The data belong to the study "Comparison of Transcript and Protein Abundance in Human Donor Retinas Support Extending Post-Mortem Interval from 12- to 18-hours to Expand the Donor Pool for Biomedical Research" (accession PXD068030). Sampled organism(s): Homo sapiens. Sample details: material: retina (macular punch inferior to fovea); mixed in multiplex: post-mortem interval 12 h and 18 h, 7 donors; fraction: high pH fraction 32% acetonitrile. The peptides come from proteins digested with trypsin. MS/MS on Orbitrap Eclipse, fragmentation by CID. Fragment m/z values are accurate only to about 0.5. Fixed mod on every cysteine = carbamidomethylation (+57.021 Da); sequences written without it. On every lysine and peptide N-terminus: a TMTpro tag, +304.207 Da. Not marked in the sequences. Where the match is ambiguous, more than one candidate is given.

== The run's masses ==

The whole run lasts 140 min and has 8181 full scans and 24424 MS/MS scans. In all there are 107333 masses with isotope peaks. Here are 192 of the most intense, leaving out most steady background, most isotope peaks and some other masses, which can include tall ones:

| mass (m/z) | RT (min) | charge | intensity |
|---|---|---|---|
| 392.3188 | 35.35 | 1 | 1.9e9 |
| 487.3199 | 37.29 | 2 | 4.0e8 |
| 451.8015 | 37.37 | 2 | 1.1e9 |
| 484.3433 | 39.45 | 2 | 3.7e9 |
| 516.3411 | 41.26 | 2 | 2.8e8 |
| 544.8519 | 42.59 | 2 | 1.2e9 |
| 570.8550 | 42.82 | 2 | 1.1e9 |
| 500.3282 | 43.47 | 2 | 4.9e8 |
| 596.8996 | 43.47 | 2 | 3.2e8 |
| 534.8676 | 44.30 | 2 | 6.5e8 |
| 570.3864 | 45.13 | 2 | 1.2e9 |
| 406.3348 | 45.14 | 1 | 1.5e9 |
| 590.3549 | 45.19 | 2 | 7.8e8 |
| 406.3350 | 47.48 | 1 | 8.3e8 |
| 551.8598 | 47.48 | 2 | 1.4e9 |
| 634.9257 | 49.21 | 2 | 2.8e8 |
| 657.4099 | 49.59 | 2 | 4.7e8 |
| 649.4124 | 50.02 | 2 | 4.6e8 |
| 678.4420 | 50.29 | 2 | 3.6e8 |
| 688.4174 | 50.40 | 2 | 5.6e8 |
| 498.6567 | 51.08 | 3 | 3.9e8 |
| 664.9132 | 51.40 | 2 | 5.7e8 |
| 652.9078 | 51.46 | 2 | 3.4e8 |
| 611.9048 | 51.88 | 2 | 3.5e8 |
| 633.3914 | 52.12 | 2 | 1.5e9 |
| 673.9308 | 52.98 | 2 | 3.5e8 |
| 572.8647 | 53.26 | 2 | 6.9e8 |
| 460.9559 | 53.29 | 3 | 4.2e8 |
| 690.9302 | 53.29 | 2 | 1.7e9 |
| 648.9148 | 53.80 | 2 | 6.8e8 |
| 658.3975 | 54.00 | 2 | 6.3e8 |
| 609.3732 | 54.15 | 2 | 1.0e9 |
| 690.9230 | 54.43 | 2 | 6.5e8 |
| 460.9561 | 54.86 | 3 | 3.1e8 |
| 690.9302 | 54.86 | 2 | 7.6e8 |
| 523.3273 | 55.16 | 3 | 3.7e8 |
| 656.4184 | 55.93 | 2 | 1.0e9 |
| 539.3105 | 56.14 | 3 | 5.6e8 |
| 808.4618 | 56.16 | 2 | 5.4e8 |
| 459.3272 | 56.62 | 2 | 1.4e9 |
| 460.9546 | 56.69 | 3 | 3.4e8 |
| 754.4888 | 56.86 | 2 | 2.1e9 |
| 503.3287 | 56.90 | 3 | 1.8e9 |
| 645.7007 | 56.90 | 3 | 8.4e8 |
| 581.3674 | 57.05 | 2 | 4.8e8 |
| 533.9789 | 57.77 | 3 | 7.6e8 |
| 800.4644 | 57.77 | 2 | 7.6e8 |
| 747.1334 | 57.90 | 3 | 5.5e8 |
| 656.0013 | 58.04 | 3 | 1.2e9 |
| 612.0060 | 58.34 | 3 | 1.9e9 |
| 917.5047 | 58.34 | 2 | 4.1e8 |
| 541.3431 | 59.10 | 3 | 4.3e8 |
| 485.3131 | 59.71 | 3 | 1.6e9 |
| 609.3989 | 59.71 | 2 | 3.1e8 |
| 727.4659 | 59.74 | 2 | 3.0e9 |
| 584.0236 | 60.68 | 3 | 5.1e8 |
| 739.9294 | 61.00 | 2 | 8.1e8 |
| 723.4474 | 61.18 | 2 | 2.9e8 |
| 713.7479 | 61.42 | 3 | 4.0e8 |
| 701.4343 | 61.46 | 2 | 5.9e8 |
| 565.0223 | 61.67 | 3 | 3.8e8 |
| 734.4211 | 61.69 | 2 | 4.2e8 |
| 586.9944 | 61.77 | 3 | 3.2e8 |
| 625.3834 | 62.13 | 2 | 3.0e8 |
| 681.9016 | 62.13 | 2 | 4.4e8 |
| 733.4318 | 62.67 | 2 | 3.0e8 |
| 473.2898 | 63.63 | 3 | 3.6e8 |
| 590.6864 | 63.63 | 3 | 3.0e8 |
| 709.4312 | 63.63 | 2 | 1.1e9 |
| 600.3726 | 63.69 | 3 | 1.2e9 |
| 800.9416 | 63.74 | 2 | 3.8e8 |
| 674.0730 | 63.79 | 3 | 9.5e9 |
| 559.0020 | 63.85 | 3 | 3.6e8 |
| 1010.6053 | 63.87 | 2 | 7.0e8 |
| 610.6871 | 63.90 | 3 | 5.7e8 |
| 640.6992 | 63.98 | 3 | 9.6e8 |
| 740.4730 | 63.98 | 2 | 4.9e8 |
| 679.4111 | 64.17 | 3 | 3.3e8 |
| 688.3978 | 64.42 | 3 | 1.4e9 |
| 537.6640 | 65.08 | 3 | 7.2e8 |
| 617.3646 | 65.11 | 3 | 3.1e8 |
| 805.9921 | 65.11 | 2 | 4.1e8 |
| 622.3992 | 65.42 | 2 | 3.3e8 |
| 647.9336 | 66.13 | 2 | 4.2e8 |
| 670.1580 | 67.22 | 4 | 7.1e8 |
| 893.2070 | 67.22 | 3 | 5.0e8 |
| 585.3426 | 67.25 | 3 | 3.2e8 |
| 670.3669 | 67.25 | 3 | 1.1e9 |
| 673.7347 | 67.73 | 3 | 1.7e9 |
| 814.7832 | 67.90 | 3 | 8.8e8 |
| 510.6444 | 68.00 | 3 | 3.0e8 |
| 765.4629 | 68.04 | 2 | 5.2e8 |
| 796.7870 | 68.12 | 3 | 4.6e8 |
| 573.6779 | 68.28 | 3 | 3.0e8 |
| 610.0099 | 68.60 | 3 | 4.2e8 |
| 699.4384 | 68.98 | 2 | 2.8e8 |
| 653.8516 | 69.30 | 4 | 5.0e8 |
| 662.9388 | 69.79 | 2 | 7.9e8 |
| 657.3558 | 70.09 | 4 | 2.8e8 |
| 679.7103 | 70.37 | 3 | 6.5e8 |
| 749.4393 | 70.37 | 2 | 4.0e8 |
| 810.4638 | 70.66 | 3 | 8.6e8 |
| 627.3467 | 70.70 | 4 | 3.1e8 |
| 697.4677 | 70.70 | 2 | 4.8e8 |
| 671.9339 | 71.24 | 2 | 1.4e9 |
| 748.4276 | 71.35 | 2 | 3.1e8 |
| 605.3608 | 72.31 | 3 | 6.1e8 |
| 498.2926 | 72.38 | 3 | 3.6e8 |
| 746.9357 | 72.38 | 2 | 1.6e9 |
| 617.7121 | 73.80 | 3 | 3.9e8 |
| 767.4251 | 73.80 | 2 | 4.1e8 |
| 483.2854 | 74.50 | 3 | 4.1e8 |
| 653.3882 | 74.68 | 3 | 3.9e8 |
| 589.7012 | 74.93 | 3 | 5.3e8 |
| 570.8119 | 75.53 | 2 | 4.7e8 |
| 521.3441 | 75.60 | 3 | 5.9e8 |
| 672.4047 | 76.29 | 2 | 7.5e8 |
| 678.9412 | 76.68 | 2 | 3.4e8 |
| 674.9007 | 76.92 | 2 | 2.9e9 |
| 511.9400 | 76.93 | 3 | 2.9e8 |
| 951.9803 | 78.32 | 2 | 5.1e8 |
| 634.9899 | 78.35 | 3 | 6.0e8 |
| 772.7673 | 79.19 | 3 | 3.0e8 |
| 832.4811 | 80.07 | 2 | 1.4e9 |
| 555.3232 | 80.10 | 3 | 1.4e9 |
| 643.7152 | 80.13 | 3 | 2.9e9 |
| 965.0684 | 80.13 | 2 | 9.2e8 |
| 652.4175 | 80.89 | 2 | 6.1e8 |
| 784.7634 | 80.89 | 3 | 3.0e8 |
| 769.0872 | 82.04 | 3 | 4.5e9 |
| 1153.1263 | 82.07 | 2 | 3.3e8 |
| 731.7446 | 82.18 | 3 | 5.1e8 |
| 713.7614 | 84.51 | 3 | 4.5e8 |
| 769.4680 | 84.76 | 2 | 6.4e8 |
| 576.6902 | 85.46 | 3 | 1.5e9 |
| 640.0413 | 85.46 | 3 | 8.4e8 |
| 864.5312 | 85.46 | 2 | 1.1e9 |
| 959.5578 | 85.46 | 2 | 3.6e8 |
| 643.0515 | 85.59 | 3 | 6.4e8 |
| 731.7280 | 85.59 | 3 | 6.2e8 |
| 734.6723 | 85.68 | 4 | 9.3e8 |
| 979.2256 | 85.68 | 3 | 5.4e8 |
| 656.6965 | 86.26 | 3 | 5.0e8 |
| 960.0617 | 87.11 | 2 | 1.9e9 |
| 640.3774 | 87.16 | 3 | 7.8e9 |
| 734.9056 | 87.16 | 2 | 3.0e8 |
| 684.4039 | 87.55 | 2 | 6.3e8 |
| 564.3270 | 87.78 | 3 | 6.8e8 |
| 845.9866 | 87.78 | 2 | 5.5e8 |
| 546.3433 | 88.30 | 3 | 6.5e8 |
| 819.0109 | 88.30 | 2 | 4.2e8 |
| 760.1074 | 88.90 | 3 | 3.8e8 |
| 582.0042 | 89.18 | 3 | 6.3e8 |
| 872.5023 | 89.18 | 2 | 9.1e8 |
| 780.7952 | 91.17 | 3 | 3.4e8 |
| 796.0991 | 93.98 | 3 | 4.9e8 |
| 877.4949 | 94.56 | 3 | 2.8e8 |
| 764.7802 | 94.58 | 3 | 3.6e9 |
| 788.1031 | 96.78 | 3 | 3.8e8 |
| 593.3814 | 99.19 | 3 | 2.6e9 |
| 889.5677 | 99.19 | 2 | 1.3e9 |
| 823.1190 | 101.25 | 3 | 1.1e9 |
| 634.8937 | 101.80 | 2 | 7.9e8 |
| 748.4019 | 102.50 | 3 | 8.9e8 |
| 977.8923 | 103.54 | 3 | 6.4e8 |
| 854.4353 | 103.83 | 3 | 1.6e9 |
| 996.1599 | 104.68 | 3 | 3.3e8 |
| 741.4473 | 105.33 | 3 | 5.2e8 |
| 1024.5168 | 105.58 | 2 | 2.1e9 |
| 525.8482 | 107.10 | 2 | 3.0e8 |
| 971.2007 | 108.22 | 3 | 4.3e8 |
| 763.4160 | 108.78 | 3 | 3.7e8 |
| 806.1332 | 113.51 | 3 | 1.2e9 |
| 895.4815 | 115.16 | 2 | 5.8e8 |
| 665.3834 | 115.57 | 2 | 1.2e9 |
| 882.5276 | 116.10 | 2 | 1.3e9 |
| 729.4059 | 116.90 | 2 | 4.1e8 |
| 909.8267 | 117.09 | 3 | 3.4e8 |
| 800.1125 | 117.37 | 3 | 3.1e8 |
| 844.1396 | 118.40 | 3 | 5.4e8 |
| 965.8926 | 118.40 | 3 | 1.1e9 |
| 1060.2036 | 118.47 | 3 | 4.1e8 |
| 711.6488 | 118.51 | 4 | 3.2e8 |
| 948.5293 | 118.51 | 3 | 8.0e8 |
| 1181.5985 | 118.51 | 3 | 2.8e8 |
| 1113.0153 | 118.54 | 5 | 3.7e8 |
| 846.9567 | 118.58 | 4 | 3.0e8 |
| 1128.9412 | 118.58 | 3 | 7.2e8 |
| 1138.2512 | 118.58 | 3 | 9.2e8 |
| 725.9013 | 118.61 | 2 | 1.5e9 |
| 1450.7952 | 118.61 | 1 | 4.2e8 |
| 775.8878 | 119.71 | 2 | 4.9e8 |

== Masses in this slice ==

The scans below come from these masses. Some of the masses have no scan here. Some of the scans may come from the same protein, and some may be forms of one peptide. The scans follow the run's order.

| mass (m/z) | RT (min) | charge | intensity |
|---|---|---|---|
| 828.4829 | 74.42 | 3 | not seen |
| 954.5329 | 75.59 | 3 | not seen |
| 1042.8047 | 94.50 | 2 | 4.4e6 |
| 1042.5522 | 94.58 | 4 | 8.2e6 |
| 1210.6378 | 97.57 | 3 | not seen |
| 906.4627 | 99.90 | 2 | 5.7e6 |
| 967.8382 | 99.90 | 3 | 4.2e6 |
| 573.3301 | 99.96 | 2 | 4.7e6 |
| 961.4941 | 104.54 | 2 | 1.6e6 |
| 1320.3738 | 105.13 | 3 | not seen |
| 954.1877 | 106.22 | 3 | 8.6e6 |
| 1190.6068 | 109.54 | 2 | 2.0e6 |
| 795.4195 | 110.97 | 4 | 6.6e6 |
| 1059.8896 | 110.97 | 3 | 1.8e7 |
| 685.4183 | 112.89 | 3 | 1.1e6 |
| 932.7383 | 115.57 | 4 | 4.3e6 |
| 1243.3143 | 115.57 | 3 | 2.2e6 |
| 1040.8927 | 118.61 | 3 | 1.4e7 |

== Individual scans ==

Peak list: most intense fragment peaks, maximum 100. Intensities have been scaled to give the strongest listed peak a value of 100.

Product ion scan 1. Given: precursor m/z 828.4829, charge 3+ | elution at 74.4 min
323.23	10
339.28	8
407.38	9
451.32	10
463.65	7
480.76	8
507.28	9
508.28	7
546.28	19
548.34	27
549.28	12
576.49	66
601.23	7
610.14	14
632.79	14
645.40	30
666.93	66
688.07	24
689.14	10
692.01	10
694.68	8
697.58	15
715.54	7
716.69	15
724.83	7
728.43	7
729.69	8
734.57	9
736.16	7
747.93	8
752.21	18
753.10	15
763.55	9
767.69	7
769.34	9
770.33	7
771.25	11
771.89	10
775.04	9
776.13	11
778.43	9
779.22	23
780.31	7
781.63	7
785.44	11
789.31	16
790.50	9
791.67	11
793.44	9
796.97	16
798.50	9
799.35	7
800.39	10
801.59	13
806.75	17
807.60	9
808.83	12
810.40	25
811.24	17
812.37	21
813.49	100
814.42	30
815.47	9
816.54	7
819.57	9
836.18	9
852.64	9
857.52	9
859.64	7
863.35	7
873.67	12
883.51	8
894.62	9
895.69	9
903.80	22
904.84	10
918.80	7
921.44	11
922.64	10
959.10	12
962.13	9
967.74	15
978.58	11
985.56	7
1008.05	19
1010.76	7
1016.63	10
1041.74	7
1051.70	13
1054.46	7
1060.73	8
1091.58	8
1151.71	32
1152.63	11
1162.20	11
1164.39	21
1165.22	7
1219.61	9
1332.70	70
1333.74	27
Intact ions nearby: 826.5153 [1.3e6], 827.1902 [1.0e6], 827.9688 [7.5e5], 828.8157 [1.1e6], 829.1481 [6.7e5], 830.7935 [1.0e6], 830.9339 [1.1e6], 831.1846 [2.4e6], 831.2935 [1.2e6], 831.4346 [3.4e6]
Annotation: y3²⁺ at 323.23, y5²⁺ at 407.38, y1 at 451.32, b2-H2O or b7²⁺ at 546.28, y2 at 548.34, y2+i at 549.28, y8²⁺ at 576.49, b8-H2O²⁺ at 601.23, y9²⁺ at 632.79, y3 at 645.40, b9²⁺ at 666.93, b10²⁺ at 715.54, y5 at 813.49, y5+i at 814.42, b12²⁺ at 836.18, b5 at 921.44, b6 at 978.58, b16-H2O²⁺ at 1008.05, b7 at 1091.58, y8 at 1151.71, y8+i at 1152.63, b8 at 1219.61, b9 at 1332.70, b9+i at 1333.74
Peptide: VCQQTGLQIPQLPAPPK
Certainty: almost certain
From: MICOS complex subunit MIC13 (MICOS13, Q5XKP0)

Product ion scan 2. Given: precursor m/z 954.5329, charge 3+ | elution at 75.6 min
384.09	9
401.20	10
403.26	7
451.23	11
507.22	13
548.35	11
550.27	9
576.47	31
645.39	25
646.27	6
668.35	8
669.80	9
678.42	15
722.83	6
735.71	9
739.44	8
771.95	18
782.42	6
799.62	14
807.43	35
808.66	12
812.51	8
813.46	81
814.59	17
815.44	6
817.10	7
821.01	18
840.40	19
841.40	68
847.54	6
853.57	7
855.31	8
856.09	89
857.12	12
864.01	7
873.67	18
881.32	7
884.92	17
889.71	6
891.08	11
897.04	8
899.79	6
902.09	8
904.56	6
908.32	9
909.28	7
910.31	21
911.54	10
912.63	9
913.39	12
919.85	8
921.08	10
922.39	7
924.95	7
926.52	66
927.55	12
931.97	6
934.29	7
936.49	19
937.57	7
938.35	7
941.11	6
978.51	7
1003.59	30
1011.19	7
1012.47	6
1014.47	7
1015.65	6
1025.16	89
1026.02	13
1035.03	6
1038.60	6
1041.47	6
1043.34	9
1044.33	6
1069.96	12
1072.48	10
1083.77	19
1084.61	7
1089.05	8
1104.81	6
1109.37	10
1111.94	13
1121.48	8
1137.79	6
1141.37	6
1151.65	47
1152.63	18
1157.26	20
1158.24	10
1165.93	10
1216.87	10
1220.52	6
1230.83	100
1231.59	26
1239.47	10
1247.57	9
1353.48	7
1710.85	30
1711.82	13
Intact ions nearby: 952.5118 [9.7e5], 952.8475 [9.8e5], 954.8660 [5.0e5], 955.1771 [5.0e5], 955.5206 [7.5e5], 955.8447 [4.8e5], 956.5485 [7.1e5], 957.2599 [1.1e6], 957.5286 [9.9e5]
Compared with scan 1, this peptide measures about 378.15 Da heavier. Recurring here: scan 1's y1, y2, y3, y5, y8 and y8²⁺. Moved by the same mass, divided by the ion's charge: that scan's b9 to 1710.85 (b12 here), b9²⁺ to 856.09 (b12²⁺ here), b10²⁺ to 904.56 (b13²⁺ here), b12²⁺ to 1025.16 (b15²⁺ here).
Annotation: y1 at 451.23, y2 at 548.35, y8²⁺ at 576.47, y3 at 645.39, y3+i at 646.27, b10²⁺ at 735.71, b4 at 782.42, b11²⁺ at 799.62, y5 at 813.46, y5+i at 814.59, b12²⁺ at 856.09, b13²⁺ at 904.56, y6 at 926.52, y6+i at 927.55, b15²⁺ at 1025.16, b17²⁺ at 1109.37, y8 at 1151.65, y8+i at 1152.63, b12 at 1710.85, b12+i at 1711.82
Peptide: SQYVCQQTGLQIPQLPAPPK
Certainty: highly likely
From: MICOS complex subunit MIC13 (MICOS13, Q5XKP0)

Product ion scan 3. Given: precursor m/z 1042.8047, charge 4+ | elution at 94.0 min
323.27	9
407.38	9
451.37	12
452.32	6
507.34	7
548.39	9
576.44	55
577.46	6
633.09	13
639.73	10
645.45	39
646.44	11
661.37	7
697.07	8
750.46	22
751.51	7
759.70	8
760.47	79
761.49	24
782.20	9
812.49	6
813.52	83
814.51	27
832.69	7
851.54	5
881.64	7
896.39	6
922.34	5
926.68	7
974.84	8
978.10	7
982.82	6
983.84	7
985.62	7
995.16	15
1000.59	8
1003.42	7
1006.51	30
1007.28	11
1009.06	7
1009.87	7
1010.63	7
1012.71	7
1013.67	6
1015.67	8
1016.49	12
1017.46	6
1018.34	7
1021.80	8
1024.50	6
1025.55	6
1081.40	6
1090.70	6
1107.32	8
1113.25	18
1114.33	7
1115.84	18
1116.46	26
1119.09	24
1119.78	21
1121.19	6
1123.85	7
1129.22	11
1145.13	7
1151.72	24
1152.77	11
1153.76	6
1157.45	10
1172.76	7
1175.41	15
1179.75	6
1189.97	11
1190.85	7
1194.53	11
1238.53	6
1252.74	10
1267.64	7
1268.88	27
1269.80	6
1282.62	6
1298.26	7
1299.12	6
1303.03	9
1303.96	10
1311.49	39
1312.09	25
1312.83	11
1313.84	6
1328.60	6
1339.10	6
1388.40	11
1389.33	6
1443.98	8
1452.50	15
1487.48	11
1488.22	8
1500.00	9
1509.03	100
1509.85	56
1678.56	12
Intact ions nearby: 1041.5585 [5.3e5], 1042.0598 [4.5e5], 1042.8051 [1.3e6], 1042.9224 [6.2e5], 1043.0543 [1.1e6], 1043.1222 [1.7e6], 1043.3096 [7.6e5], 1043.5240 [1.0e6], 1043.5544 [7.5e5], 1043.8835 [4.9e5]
Annotation: y3²⁺ at 323.27, y5²⁺ at 407.38, y1 at 451.37, y2 at 548.39, y8²⁺ at 576.44, y9²⁺ at 633.09, y3 at 645.45, y3+i at 646.44, b4 at 661.37, y10²⁺ at 697.07, b5 at 760.47, b5+i at 761.49, y12²⁺ at 782.20, y5 at 813.52, y5+i at 814.51, y13²⁺ at 832.69, y6 at 926.68, b15²⁺ at 995.16, b17-H2O²⁺ at 1115.84, y8 at 1151.72, y8+i at 1152.77, b9 at 1172.76, b19²⁺ at 1252.74, b20²⁺ at 1303.03, b22²⁺ at 1388.40, b23²⁺ at 1452.50, b24-H2O²⁺ at 1500.00, b24²⁺ at 1509.03
Peptide: AGEVVPPAM[+15.9949]YQFSQYVCQQTGLQIPQLPAPPK via the M+1 peak
Certainty: highly likely
From: MICOS complex subunit MIC13 (MICOS13, Q5XKP0)

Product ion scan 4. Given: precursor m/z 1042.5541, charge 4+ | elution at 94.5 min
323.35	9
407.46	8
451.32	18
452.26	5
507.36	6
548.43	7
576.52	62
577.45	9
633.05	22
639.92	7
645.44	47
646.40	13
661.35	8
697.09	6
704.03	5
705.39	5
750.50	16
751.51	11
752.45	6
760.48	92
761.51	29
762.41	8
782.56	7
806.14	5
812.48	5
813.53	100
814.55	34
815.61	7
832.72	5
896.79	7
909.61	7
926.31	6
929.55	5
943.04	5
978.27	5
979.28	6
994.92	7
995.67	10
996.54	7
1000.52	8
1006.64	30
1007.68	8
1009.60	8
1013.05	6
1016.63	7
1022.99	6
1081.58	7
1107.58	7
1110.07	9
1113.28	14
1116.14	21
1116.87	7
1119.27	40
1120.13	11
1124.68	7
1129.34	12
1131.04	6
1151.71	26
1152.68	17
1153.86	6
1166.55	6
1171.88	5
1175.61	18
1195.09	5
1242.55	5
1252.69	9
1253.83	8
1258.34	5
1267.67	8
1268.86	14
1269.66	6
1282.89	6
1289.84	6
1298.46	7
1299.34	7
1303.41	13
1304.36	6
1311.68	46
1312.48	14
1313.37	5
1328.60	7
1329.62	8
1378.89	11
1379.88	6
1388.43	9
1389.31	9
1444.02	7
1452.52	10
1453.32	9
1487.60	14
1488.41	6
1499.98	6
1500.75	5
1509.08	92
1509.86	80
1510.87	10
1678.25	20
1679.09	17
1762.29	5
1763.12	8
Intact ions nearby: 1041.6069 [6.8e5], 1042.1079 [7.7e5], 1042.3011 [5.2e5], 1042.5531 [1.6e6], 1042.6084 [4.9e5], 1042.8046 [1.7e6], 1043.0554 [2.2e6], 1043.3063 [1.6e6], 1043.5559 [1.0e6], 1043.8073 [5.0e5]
Against scan 2, this peptide measures about 1305.61 Da heavier. Recurring here: scan 2's y1, y2, y3, y5, y8 and y8²⁺. Moved by the same mass, divided by the ion's charge: scan 2's b10²⁺ to 1388.43 (b22²⁺ here), b11²⁺ to 1452.52 (b23²⁺ here), b12²⁺ to 1509.08 (b24²⁺ here), b15²⁺ to 1678.25 (b27²⁺ here).
Annotation: y3²⁺ at 323.35, y5²⁺ at 407.46, y1 at 451.32, y1+i at 452.26, y2 at 548.43, y8²⁺ at 576.52, y9²⁺ at 633.05, y3 at 645.44, y3+i at 646.40, b4 at 661.35, y10²⁺ at 697.09, b5 at 760.48, b5+i at 761.51, y5 at 813.53, y5+i at 814.55, y6-NH3 at 909.61, b17²⁺ at 1124.68, y8 at 1151.71, y8+i at 1152.68, y18²⁺ at 1171.88, b19²⁺ at 1252.69, b20²⁺ at 1303.41, b22²⁺ at 1388.43, b23²⁺ at 1452.52, b24²⁺ at 1509.08, b27²⁺ at 1678.25
Peptide: AGEVVPPAM[+15.9949]YQFSQYVCQQTGLQIPQLPAPPK
Certainty: highly likely
From: MICOS complex subunit MIC13 (MICOS13, Q5XKP0)

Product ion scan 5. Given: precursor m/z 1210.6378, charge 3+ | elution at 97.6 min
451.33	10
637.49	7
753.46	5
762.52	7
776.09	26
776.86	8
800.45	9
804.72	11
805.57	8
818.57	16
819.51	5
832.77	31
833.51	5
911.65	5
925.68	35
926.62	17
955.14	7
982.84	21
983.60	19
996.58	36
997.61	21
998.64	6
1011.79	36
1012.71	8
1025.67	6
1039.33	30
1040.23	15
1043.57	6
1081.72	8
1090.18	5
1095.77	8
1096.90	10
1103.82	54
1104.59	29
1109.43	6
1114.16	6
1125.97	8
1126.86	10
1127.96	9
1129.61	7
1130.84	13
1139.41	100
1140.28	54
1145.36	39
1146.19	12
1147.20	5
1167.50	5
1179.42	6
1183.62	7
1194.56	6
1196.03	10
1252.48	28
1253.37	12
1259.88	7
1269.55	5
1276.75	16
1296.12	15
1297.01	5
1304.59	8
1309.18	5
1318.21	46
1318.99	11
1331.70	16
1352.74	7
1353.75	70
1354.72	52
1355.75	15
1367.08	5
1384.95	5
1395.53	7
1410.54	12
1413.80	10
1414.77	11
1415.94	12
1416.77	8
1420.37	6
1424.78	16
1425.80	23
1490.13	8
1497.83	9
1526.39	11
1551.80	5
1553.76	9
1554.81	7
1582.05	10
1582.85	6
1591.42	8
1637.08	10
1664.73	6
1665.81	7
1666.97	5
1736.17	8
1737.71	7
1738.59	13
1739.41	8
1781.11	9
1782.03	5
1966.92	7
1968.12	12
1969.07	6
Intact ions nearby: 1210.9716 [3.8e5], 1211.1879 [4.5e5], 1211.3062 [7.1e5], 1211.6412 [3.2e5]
Annotation: y1 at 451.33, y3 at 637.49, b4 at 753.46, b12²⁺ at 776.09, y4 at 800.45, b13²⁺ at 832.77, b14²⁺ or b6 at 925.68, b15²⁺ at 982.84, y6 at 996.58, y6+i at 997.61, b16²⁺ at 1039.33, b17²⁺ at 1103.82, b8 at 1129.61, b18²⁺ at 1139.41, b20²⁺ at 1252.48, y9 at 1353.75, y9+i at 1354.72, y22²⁺ at 1410.54, b11 at 1413.80, b11+i at 1414.77, b23²⁺ at 1415.94, y10 at 1424.78, y11 at 1553.76, y11+i at 1554.81, y26²⁺ at 1582.05, y13 at 1781.11, y13+i at 1782.03, y14 at 1966.92
Peptide: YLATGDFGGNLHIWNLEAPEMPVYSVK
Certainty: almost certain
From: Dynein axonemal assembly factor 10 (DNAAF10, Q96MX6)

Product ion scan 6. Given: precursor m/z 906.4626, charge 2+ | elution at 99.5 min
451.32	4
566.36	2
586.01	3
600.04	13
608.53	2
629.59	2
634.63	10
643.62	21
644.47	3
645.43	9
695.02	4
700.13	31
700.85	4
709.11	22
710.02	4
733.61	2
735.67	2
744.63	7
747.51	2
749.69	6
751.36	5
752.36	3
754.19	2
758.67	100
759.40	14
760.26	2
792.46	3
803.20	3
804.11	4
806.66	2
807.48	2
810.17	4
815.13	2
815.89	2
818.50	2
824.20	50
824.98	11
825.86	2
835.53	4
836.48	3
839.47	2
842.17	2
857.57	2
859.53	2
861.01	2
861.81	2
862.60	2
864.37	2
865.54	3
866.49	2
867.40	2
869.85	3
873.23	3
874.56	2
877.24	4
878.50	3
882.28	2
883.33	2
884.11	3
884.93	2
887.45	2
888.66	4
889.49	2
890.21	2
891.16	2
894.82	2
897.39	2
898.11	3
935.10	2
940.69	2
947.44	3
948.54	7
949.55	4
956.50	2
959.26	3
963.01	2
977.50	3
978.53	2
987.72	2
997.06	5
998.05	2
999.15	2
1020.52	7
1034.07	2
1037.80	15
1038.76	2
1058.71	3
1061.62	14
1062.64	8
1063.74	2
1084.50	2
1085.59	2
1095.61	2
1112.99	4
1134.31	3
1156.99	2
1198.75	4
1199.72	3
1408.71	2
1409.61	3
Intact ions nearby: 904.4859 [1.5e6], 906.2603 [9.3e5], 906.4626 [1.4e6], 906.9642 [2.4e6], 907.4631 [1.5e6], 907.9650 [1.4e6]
Annotation: b8²⁺ at 600.04, b9-H2O²⁺ at 634.63, b9²⁺ at 643.62, b10-H2O²⁺ at 700.13, b10²⁺ at 709.11, y6 at 751.36, y6+i at 752.36, b11²⁺ at 758.67, b12²⁺ at 824.20, b5 at 835.53, b5+i at 836.48, y7 at 864.37, b6 at 948.54, b6+i at 949.55, y8 at 977.50, y8+i at 978.53, b7 at 1061.62, b7+i at 1062.64, b8 at 1198.75, b8+i at 1199.72
Peptide: VAACELLHSMVMF
Certainty: almost certain
From: DNA-dependent protein kinase catalytic subunit (PRKDC, P78527)

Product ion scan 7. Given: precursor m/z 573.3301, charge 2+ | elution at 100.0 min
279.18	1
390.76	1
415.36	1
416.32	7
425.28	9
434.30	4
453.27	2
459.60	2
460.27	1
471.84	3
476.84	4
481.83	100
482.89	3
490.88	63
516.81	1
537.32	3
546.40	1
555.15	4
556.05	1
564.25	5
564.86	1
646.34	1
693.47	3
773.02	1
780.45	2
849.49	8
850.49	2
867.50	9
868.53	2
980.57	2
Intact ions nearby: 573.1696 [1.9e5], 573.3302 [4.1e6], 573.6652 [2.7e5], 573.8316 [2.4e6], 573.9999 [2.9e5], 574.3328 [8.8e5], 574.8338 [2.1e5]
Annotation: y2 at 279.18, b2 at 546.40, precursor-H2O²⁺ at 564.25, b3 at 693.47, b4 at 780.45, b5-H2O at 849.49, b5 at 867.50, b5+i at 868.53, b6 at 980.57
Peptide: QLFSSLF
Certainty: highly likely
From: DNA-dependent protein kinase catalytic subunit (PRKDC, P78527)

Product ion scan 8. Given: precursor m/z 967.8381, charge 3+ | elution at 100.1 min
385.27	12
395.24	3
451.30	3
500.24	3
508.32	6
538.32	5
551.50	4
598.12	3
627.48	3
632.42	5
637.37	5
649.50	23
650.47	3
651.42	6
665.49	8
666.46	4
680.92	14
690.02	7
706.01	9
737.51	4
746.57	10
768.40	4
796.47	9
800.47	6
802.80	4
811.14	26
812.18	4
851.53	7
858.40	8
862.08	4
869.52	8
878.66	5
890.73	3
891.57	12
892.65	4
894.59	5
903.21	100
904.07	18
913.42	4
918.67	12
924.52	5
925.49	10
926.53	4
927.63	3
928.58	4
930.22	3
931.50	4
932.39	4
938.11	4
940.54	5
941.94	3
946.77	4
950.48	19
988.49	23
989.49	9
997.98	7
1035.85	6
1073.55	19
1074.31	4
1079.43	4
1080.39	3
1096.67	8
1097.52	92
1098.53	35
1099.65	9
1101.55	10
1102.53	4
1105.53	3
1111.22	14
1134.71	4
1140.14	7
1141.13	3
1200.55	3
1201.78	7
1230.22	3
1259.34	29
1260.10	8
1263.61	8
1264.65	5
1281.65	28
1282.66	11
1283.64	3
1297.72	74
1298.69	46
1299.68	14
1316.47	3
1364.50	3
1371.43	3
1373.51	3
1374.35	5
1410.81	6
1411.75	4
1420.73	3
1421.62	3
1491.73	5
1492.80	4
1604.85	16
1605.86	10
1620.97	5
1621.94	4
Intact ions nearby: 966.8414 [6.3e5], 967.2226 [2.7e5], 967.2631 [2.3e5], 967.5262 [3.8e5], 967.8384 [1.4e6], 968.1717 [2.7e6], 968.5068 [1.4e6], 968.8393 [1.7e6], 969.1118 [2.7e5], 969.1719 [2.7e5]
Annotation: y3 at 385.27, y11²⁺ at 649.50, b3 at 665.49, b3+i at 666.46, y12²⁺ at 706.01, b11²⁺ or y20³⁺ at 746.57, b4 at 796.47, y6 at 800.47, y14²⁺ at 811.14, b13²⁺ at 851.53, y16²⁺ at 903.21, y7-H2O at 913.42, b5 at 925.49, b5+i at 926.53, y7 at 931.50, y8 at 988.49, y8+i at 989.49, b7 at 1097.52, b7+i at 1098.53, y9 at 1101.55, y9+i at 1102.53, y10 at 1200.55, b19²⁺ at 1201.78, b20²⁺ at 1259.34, b9-H2O at 1263.61, b9 at 1281.65, b9+i at 1282.66, y11 at 1297.72, y11+i at 1298.69, y12 at 1410.81, y12+i at 1411.75, b11 at 1491.73, b11+i at 1492.80, b12 at 1604.85, b12+i at 1605.86, y14 at 1620.97, y14+i at 1621.94
Peptide: VNFMEGDPSPLLPVLGMYHDPLR
Certainty: almost certain
From: Potassium voltage-gated channel subfamily B member 1 (KCNB1, Q14721)

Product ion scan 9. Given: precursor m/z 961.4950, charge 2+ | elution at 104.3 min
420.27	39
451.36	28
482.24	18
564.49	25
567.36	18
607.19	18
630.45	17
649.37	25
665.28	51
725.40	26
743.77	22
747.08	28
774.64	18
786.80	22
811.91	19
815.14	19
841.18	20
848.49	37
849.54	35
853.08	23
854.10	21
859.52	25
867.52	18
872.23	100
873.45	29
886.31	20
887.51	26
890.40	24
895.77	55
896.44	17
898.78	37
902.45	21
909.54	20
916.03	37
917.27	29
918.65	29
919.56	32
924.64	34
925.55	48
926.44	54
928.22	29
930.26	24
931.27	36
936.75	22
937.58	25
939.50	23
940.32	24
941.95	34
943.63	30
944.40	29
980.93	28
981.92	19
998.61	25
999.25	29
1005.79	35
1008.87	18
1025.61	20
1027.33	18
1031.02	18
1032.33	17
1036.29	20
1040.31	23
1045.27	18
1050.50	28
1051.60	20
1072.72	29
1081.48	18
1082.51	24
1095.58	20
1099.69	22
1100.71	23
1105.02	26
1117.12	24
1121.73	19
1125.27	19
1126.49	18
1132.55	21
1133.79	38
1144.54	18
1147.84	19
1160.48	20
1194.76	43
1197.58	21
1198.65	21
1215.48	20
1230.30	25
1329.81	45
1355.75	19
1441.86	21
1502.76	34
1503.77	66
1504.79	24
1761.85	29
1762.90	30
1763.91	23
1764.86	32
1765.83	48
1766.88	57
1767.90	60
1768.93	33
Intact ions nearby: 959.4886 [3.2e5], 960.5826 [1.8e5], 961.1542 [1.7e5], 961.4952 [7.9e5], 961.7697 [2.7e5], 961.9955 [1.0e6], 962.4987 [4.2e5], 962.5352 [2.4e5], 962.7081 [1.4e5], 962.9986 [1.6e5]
Annotation: b1 at 420.27, y3 at 482.24, b2 at 567.36, b4 at 725.40, b5 at 872.23, y7 at 937.58, y8 at 1050.50, y8+i at 1051.60, b7-H2O at 1081.48, b7-NH3 at 1082.51, b7 at 1099.69, y9 at 1197.58, y11 at 1355.75, y12 at 1502.76
Peptide: DFSAFINLVEFCR
Certainty: highly likely
From: DNA-dependent protein kinase catalytic subunit (PRKDC, P78527)

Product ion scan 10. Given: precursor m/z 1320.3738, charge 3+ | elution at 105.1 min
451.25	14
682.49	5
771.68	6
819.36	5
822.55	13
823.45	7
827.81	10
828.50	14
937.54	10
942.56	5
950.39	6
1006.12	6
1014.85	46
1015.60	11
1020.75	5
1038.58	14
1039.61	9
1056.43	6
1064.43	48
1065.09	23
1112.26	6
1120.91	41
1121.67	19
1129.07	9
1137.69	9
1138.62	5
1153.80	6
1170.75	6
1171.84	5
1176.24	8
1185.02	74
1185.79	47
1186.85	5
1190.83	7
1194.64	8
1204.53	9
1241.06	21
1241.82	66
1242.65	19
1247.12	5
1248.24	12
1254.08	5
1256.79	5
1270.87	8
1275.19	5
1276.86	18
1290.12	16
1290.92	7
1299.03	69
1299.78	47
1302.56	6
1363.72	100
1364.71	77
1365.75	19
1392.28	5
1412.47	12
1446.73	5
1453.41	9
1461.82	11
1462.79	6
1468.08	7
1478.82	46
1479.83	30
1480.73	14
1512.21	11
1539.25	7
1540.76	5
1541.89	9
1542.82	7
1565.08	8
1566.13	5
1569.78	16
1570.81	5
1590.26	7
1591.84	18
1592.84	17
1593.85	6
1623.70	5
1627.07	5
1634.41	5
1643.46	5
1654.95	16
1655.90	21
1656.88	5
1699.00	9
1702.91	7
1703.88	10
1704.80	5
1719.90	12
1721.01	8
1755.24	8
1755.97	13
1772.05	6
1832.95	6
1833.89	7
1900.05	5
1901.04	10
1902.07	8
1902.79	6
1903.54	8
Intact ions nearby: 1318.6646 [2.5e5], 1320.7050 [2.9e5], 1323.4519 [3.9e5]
Annotation: y1 at 451.25, y9²⁺ at 682.49, y4 at 822.55, y4+i at 823.45, y5 at 937.54, b15²⁺ at 1014.85, y6 at 1038.58, y6+i at 1039.61, b16²⁺ at 1064.43, b17²⁺ at 1120.91, y7 at 1137.69, b18²⁺ at 1185.02, b19²⁺ at 1241.06, b20²⁺ at 1299.03, y9 at 1363.72, y9+i at 1364.71, y10 or y22²⁺ at 1478.82, b24²⁺ at 1512.21, b11 at 1540.76, b25²⁺ at 1569.78, y11 at 1591.84, y11+i at 1592.84, b12 at 1654.95, y12-NH3 at 1702.91, y12 at 1719.90, b28²⁺ at 1755.24, y13 at 1832.95, y13+i at 1833.89
Peptide: LTRPGSSYFNLNPFEVLQIDPEVTDEEIK
Certainty: almost certain
From: DnaJ homolog subfamily C member 8 (DNAJC8, O75937)

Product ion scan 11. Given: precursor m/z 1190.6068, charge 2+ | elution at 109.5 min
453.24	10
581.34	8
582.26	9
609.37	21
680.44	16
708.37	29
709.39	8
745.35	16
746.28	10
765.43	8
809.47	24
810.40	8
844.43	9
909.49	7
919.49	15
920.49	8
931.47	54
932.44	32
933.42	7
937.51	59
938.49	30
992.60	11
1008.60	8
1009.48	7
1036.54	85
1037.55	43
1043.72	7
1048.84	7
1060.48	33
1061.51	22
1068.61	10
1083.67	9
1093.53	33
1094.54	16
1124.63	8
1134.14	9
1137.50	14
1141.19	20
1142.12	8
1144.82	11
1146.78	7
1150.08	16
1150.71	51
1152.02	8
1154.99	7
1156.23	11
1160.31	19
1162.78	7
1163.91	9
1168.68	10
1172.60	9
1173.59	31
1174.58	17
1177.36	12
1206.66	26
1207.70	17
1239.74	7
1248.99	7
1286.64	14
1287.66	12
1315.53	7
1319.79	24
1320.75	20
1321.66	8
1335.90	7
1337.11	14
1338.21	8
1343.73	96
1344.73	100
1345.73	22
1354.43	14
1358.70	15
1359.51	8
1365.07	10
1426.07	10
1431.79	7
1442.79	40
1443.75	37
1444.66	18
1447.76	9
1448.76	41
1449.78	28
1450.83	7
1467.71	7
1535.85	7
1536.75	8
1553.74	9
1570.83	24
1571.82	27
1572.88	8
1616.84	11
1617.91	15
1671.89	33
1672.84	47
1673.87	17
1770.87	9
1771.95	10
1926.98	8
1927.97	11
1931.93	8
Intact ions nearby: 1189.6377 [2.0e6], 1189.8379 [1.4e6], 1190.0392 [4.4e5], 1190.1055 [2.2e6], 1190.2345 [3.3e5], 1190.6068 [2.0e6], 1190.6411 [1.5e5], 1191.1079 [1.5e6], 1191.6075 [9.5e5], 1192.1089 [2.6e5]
Annotation: y3 at 453.24, a3 at 581.34, y4 at 582.26, b3 at 609.37, a4 at 680.44, b4 at 708.37, b4+i at 709.39, y5 at 745.35, b5 at 809.47, b5+i at 810.40, y6 at 844.43, a6 at 909.49, b6-H2O at 919.49, y7 at 931.47, y7+i at 932.44, b6 at 937.51, b6+i at 938.49, a7 at 1008.60, b7 at 1036.54, b7+i at 1037.55, y8 at 1060.48, y8+i at 1061.51, b8 at 1093.53, b8+i at 1094.54, y9 at 1173.59, y9+i at 1174.58, b9 at 1206.66, b9+i at 1207.70, y10 at 1286.64, y10+i at 1287.66, b10 at 1319.79, b10+i at 1320.75, y11 at 1343.73, y11+i at 1344.73, b11-NH3 at 1431.79, y12 at 1442.79, y12+i at 1443.75, b11 at 1448.76, b11+i at 1449.78, b12 at 1535.85, y13 at 1570.83, y13+i at 1571.82, b13-H2O at 1616.84, b13-NH3 at 1617.91, y14 at 1671.89, y15 at 1770.87, y15+i at 1771.95, b15 at 1926.98, b15+i at 1927.97
Peptide: GSCVTQVGLLESVYEMFR via the M+1 peak
Certainty: almost certain
From: DNA-dependent protein kinase catalytic subunit (PRKDC, P78527)

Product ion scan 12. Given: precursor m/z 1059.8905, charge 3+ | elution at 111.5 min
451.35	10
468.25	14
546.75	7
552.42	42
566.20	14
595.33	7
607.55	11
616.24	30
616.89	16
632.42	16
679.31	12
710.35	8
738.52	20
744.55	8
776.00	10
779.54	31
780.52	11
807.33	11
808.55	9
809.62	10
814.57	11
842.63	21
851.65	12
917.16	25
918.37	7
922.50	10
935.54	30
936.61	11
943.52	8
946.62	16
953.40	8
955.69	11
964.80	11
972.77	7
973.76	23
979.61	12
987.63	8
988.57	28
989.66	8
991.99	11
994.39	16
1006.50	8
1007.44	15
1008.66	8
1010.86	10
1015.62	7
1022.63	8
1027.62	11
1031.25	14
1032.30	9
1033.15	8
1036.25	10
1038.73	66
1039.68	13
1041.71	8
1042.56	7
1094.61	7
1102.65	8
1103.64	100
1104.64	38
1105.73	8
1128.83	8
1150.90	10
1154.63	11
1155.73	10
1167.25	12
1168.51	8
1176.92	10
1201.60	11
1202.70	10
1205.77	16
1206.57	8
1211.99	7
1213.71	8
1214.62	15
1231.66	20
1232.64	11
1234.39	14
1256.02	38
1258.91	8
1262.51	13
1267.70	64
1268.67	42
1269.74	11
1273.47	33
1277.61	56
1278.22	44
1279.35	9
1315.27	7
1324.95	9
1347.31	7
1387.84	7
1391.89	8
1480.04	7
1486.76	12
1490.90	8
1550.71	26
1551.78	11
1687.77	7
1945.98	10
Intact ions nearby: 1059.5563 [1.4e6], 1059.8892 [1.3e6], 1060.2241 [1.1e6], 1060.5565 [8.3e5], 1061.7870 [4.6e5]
Annotation: y13²⁺ at 776.00, b4 at 809.62, b12²⁺ at 814.57, b5 at 922.50, b6 at 979.61, y20²⁺ at 1128.83, b8 at 1205.77, b8+i at 1206.57, b21²⁺ at 1315.27, y24²⁺ at 1387.84, b10 at 1391.89, b11 at 1490.90, y13 at 1550.71, y13+i at 1551.78, y14 at 1687.77
Peptide: VYELLGLLGEVHPSEM[+15.9949]INNAENLFR
Certainty: highly likely
From: DNA-dependent protein kinase catalytic subunit (PRKDC, P78527)

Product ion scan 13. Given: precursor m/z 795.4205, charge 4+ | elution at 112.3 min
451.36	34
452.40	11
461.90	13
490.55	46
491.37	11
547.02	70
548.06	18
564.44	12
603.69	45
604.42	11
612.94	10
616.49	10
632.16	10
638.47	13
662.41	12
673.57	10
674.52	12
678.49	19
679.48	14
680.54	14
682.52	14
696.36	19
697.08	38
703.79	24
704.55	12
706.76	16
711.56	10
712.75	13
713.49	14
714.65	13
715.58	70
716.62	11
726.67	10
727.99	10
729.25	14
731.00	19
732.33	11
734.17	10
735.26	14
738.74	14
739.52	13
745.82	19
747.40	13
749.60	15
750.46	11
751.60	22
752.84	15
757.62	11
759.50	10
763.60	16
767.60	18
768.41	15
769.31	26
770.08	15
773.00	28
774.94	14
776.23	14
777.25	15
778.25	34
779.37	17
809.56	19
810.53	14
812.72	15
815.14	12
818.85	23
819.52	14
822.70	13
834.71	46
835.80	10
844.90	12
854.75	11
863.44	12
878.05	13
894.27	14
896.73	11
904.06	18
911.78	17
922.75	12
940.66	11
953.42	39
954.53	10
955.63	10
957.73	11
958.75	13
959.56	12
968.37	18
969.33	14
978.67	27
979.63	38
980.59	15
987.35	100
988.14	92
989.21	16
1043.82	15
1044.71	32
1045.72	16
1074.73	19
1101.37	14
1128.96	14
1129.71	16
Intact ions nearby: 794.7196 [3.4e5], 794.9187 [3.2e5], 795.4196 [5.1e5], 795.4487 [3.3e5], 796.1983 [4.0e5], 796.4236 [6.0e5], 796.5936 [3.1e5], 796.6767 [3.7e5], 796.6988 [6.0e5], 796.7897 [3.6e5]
Annotation: y5 at 678.49, b4 at 809.56, y7 at 863.44, y15²⁺ at 894.27, b5 at 922.75, y16²⁺ at 958.75, b6 at 979.63, b6+i at 980.59, y17²⁺ at 987.35, y18²⁺ at 1043.82, b16²⁺ at 1044.71, b17²⁺ at 1101.37
Peptide: VYELLGLLGEVHPSEM[+15.9949]INNAENLFR via the M+1 peak
Certainty: about even
Next best: VYELLGLLGEVHPSEM[+15.9949]IN[+0.9840]NAENLFR [less likely]; VYELLGLLGEVHPSEM[+15.9949]INNAEN[+0.9840]LFR [less likely]; VYELLGLLGEVHPSEM[+15.9949]INN[+0.9840]AENLFR [less likely]
From: DNA-dependent protein kinase catalytic subunit (PRKDC, P78527)

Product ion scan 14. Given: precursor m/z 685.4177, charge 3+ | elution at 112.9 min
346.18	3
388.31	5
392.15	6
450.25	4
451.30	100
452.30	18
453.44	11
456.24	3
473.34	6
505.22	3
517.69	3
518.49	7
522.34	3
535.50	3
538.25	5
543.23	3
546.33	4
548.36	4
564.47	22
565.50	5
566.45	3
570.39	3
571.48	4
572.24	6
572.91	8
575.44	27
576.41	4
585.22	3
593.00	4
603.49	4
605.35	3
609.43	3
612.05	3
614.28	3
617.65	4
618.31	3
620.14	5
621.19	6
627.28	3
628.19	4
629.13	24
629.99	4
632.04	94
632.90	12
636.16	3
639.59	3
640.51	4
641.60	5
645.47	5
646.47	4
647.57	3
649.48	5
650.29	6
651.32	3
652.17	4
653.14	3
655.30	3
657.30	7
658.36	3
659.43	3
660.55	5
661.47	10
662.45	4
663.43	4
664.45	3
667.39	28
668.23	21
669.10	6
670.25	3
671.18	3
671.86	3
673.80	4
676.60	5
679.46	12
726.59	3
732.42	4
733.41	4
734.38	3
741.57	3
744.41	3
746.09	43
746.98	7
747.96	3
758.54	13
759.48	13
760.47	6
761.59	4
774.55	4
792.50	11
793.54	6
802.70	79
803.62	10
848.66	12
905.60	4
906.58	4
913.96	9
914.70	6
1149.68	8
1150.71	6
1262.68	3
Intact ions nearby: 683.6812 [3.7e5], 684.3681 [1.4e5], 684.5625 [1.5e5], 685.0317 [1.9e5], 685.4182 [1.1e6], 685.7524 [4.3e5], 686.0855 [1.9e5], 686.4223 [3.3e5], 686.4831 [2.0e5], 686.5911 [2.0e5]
Annotation: y1 at 451.30, y1+i at 452.30, y2 at 564.47, y2+i at 565.50, b8²⁺ at 632.04, y3-H2O at 661.47, y3 at 679.46, b10²⁺ at 746.09, b4 at 759.48, b4+i at 760.47, y4-H2O at 774.55, y4 at 792.50, b11²⁺ at 802.70, y5 at 905.60, b5 at 906.58, b7 at 1149.68, b7+i at 1150.71, b8 at 1262.68
Peptide: N[+0.9840]LLIFENLIDLK
Certainty: highly likely
From: DNA-dependent protein kinase catalytic subunit (PRKDC, P78527)

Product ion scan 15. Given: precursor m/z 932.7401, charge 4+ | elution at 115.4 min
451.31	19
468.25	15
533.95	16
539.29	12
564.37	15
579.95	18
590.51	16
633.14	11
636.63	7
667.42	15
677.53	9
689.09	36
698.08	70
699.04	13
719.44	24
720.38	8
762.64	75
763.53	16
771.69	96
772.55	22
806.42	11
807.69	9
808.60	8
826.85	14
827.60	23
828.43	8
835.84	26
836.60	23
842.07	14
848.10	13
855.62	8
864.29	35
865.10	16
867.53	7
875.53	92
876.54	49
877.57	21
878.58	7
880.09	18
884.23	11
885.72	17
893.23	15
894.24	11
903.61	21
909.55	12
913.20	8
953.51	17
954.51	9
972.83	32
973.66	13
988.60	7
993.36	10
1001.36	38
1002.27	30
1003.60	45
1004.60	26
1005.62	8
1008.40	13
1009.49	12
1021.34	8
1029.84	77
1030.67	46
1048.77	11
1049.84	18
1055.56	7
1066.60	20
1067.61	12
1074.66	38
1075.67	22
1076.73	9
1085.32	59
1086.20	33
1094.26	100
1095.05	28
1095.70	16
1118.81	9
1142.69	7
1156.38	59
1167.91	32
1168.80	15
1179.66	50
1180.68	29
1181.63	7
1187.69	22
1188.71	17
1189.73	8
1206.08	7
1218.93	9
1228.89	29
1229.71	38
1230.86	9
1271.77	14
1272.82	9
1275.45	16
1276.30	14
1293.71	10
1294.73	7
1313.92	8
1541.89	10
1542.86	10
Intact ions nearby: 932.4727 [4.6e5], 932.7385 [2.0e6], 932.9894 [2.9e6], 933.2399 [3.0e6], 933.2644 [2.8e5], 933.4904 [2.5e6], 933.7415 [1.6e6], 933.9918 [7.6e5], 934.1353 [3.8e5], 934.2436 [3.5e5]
Annotation: y3 at 451.31, y4 at 564.37, y5 at 677.53, b4 at 719.44, b4+i at 720.38, y14²⁺ or b11²⁺ at 771.69, b5 at 806.42, y16²⁺ at 864.29, y7 at 875.53, y7+i at 876.54, b6 at 953.51, b6+i at 954.51, y18²⁺ at 972.83, y19²⁺ or b16²⁺ at 1001.36, y8 at 1003.60, y8+i at 1004.60, y20²⁺ or b17²⁺ at 1029.84, b7 at 1066.60, b7+i at 1067.61, y9 at 1074.66, y9+i at 1075.67, b18-H2O²⁺ or y21-H2O²⁺ at 1085.32, y21²⁺ or b18²⁺ at 1094.26, b19²⁺ at 1142.69, y22²⁺ at 1167.91, b8 at 1179.66, b8+i at 1180.68, y10 at 1187.69, y10+i at 1188.71, y24²⁺ at 1275.45, b9 at 1293.71, b9+i at 1294.73, y14 or b11 at 1541.89
Peptide: EEGVSFLINTFEGGGCGQPSGILAQPTLLYLR
Certainty: almost certain
From: DNA-dependent protein kinase catalytic subunit (PRKDC, P78527)

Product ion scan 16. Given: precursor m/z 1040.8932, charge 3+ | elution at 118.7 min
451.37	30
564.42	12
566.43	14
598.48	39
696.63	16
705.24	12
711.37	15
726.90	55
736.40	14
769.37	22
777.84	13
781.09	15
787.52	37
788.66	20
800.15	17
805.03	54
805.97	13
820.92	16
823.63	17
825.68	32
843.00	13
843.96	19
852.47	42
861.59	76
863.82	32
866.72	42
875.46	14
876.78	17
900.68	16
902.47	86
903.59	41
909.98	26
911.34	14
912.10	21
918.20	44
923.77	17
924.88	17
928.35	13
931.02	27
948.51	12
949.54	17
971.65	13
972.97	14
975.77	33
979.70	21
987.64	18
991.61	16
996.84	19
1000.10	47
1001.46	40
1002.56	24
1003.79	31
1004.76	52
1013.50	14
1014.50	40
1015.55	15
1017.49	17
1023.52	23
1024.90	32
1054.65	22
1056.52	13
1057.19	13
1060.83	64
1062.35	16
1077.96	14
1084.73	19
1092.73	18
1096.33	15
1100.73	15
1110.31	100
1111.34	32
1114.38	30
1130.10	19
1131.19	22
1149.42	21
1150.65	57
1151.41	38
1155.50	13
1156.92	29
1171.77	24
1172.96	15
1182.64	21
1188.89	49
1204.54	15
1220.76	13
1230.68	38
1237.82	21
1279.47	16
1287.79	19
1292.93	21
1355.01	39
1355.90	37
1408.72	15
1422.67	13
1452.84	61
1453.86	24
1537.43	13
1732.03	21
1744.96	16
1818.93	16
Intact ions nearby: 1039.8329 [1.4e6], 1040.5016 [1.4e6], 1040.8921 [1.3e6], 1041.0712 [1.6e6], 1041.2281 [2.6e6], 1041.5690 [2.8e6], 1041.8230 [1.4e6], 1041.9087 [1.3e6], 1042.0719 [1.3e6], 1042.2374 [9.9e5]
Annotation: y7-H2O or b11²⁺ at 769.37, y7 at 787.52, y7+i at 788.66, b13-H2O²⁺ at 852.47, b13²⁺ at 861.59, y8 at 902.47, y8+i at 903.59, b5 at 911.34, b14²⁺ at 918.20, b15²⁺ at 975.77, y9 at 1001.46, y9+i at 1002.56, b16²⁺ at 1003.79, b17²⁺ at 1060.83, b18²⁺ at 1110.31, y11 at 1171.77, y11+i at 1172.96, b8 at 1182.64, b10 at 1408.72
Peptide: FESQDTVALLEAILDGIVDPVDSTLR
Certainty: highly likely
From: DNA-dependent protein kinase catalytic subunit (PRKDC, P78527)

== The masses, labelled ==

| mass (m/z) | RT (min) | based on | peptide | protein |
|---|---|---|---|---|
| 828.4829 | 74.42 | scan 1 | VCQQTGLQIPQLPAPPK | MICOS13 |
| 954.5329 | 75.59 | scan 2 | SQYVCQQTGLQIPQLPAPPK | MICOS13 |
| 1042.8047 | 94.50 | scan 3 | AGEVVPPAM[+15.9949]YQFSQYVCQQTGLQIPQLPAPPK via the M+1 peak | MICOS13 |
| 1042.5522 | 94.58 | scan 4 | AGEVVPPAM[+15.9949]YQFSQYVCQQTGLQIPQLPAPPK | MICOS13 |
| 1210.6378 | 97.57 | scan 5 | YLATGDFGGNLHIWNLEAPEMPVYSVK | DNAAF10 |
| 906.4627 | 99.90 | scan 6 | VAACELLHSMVMF | PRKDC |
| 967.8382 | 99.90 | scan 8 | VNFMEGDPSPLLPVLGMYHDPLR | KCNB1 |
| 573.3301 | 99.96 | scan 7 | QLFSSLF | PRKDC |
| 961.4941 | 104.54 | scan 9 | DFSAFINLVEFCR | PRKDC |
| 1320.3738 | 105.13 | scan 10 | LTRPGSSYFNLNPFEVLQIDPEVTDEEIK | DNAJC8 |
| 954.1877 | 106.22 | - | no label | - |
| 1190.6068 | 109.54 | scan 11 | GSCVTQVGLLESVYEMFR via the M+1 peak | PRKDC |
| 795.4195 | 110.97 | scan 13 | VYELLGLLGEVHPSEM[+15.9949]INNAENLFR via the M+1 peak (uncertain) | PRKDC |
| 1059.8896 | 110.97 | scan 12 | VYELLGLLGEVHPSEM[+15.9949]INNAENLFR | PRKDC |
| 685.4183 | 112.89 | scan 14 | N[+0.9840]LLIFENLIDLK | PRKDC |
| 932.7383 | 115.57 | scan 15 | EEGVSFLINTFEGGGCGQPSGILAQPTLLYLR | PRKDC |
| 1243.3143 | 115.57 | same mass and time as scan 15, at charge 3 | EEGVSFLINTFEGGGCGQPSGILAQPTLLYLR | PRKDC |
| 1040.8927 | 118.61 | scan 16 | FESQDTVALLEAILDGIVDPVDSTLR | PRKDC |

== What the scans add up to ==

- Scans 1, 2, 3 and 4: 3 peptides of MICOS complex subunit MIC13 (MICOS13, Q5XKP0). These scans cover residues 44-75 of its 118 residues.
- Scans 6, 7, 9, 11, 12, 13, 14, 15 and 16: 8 peptides of DNA-dependent protein kinase catalytic subunit (PRKDC, P78527). These scans cover residues 174-198, 619-631, 928-940, 1001-1026, 1214-1245, 1789-1806, 1974-1985 and 2807-2813 of its 4128 residues.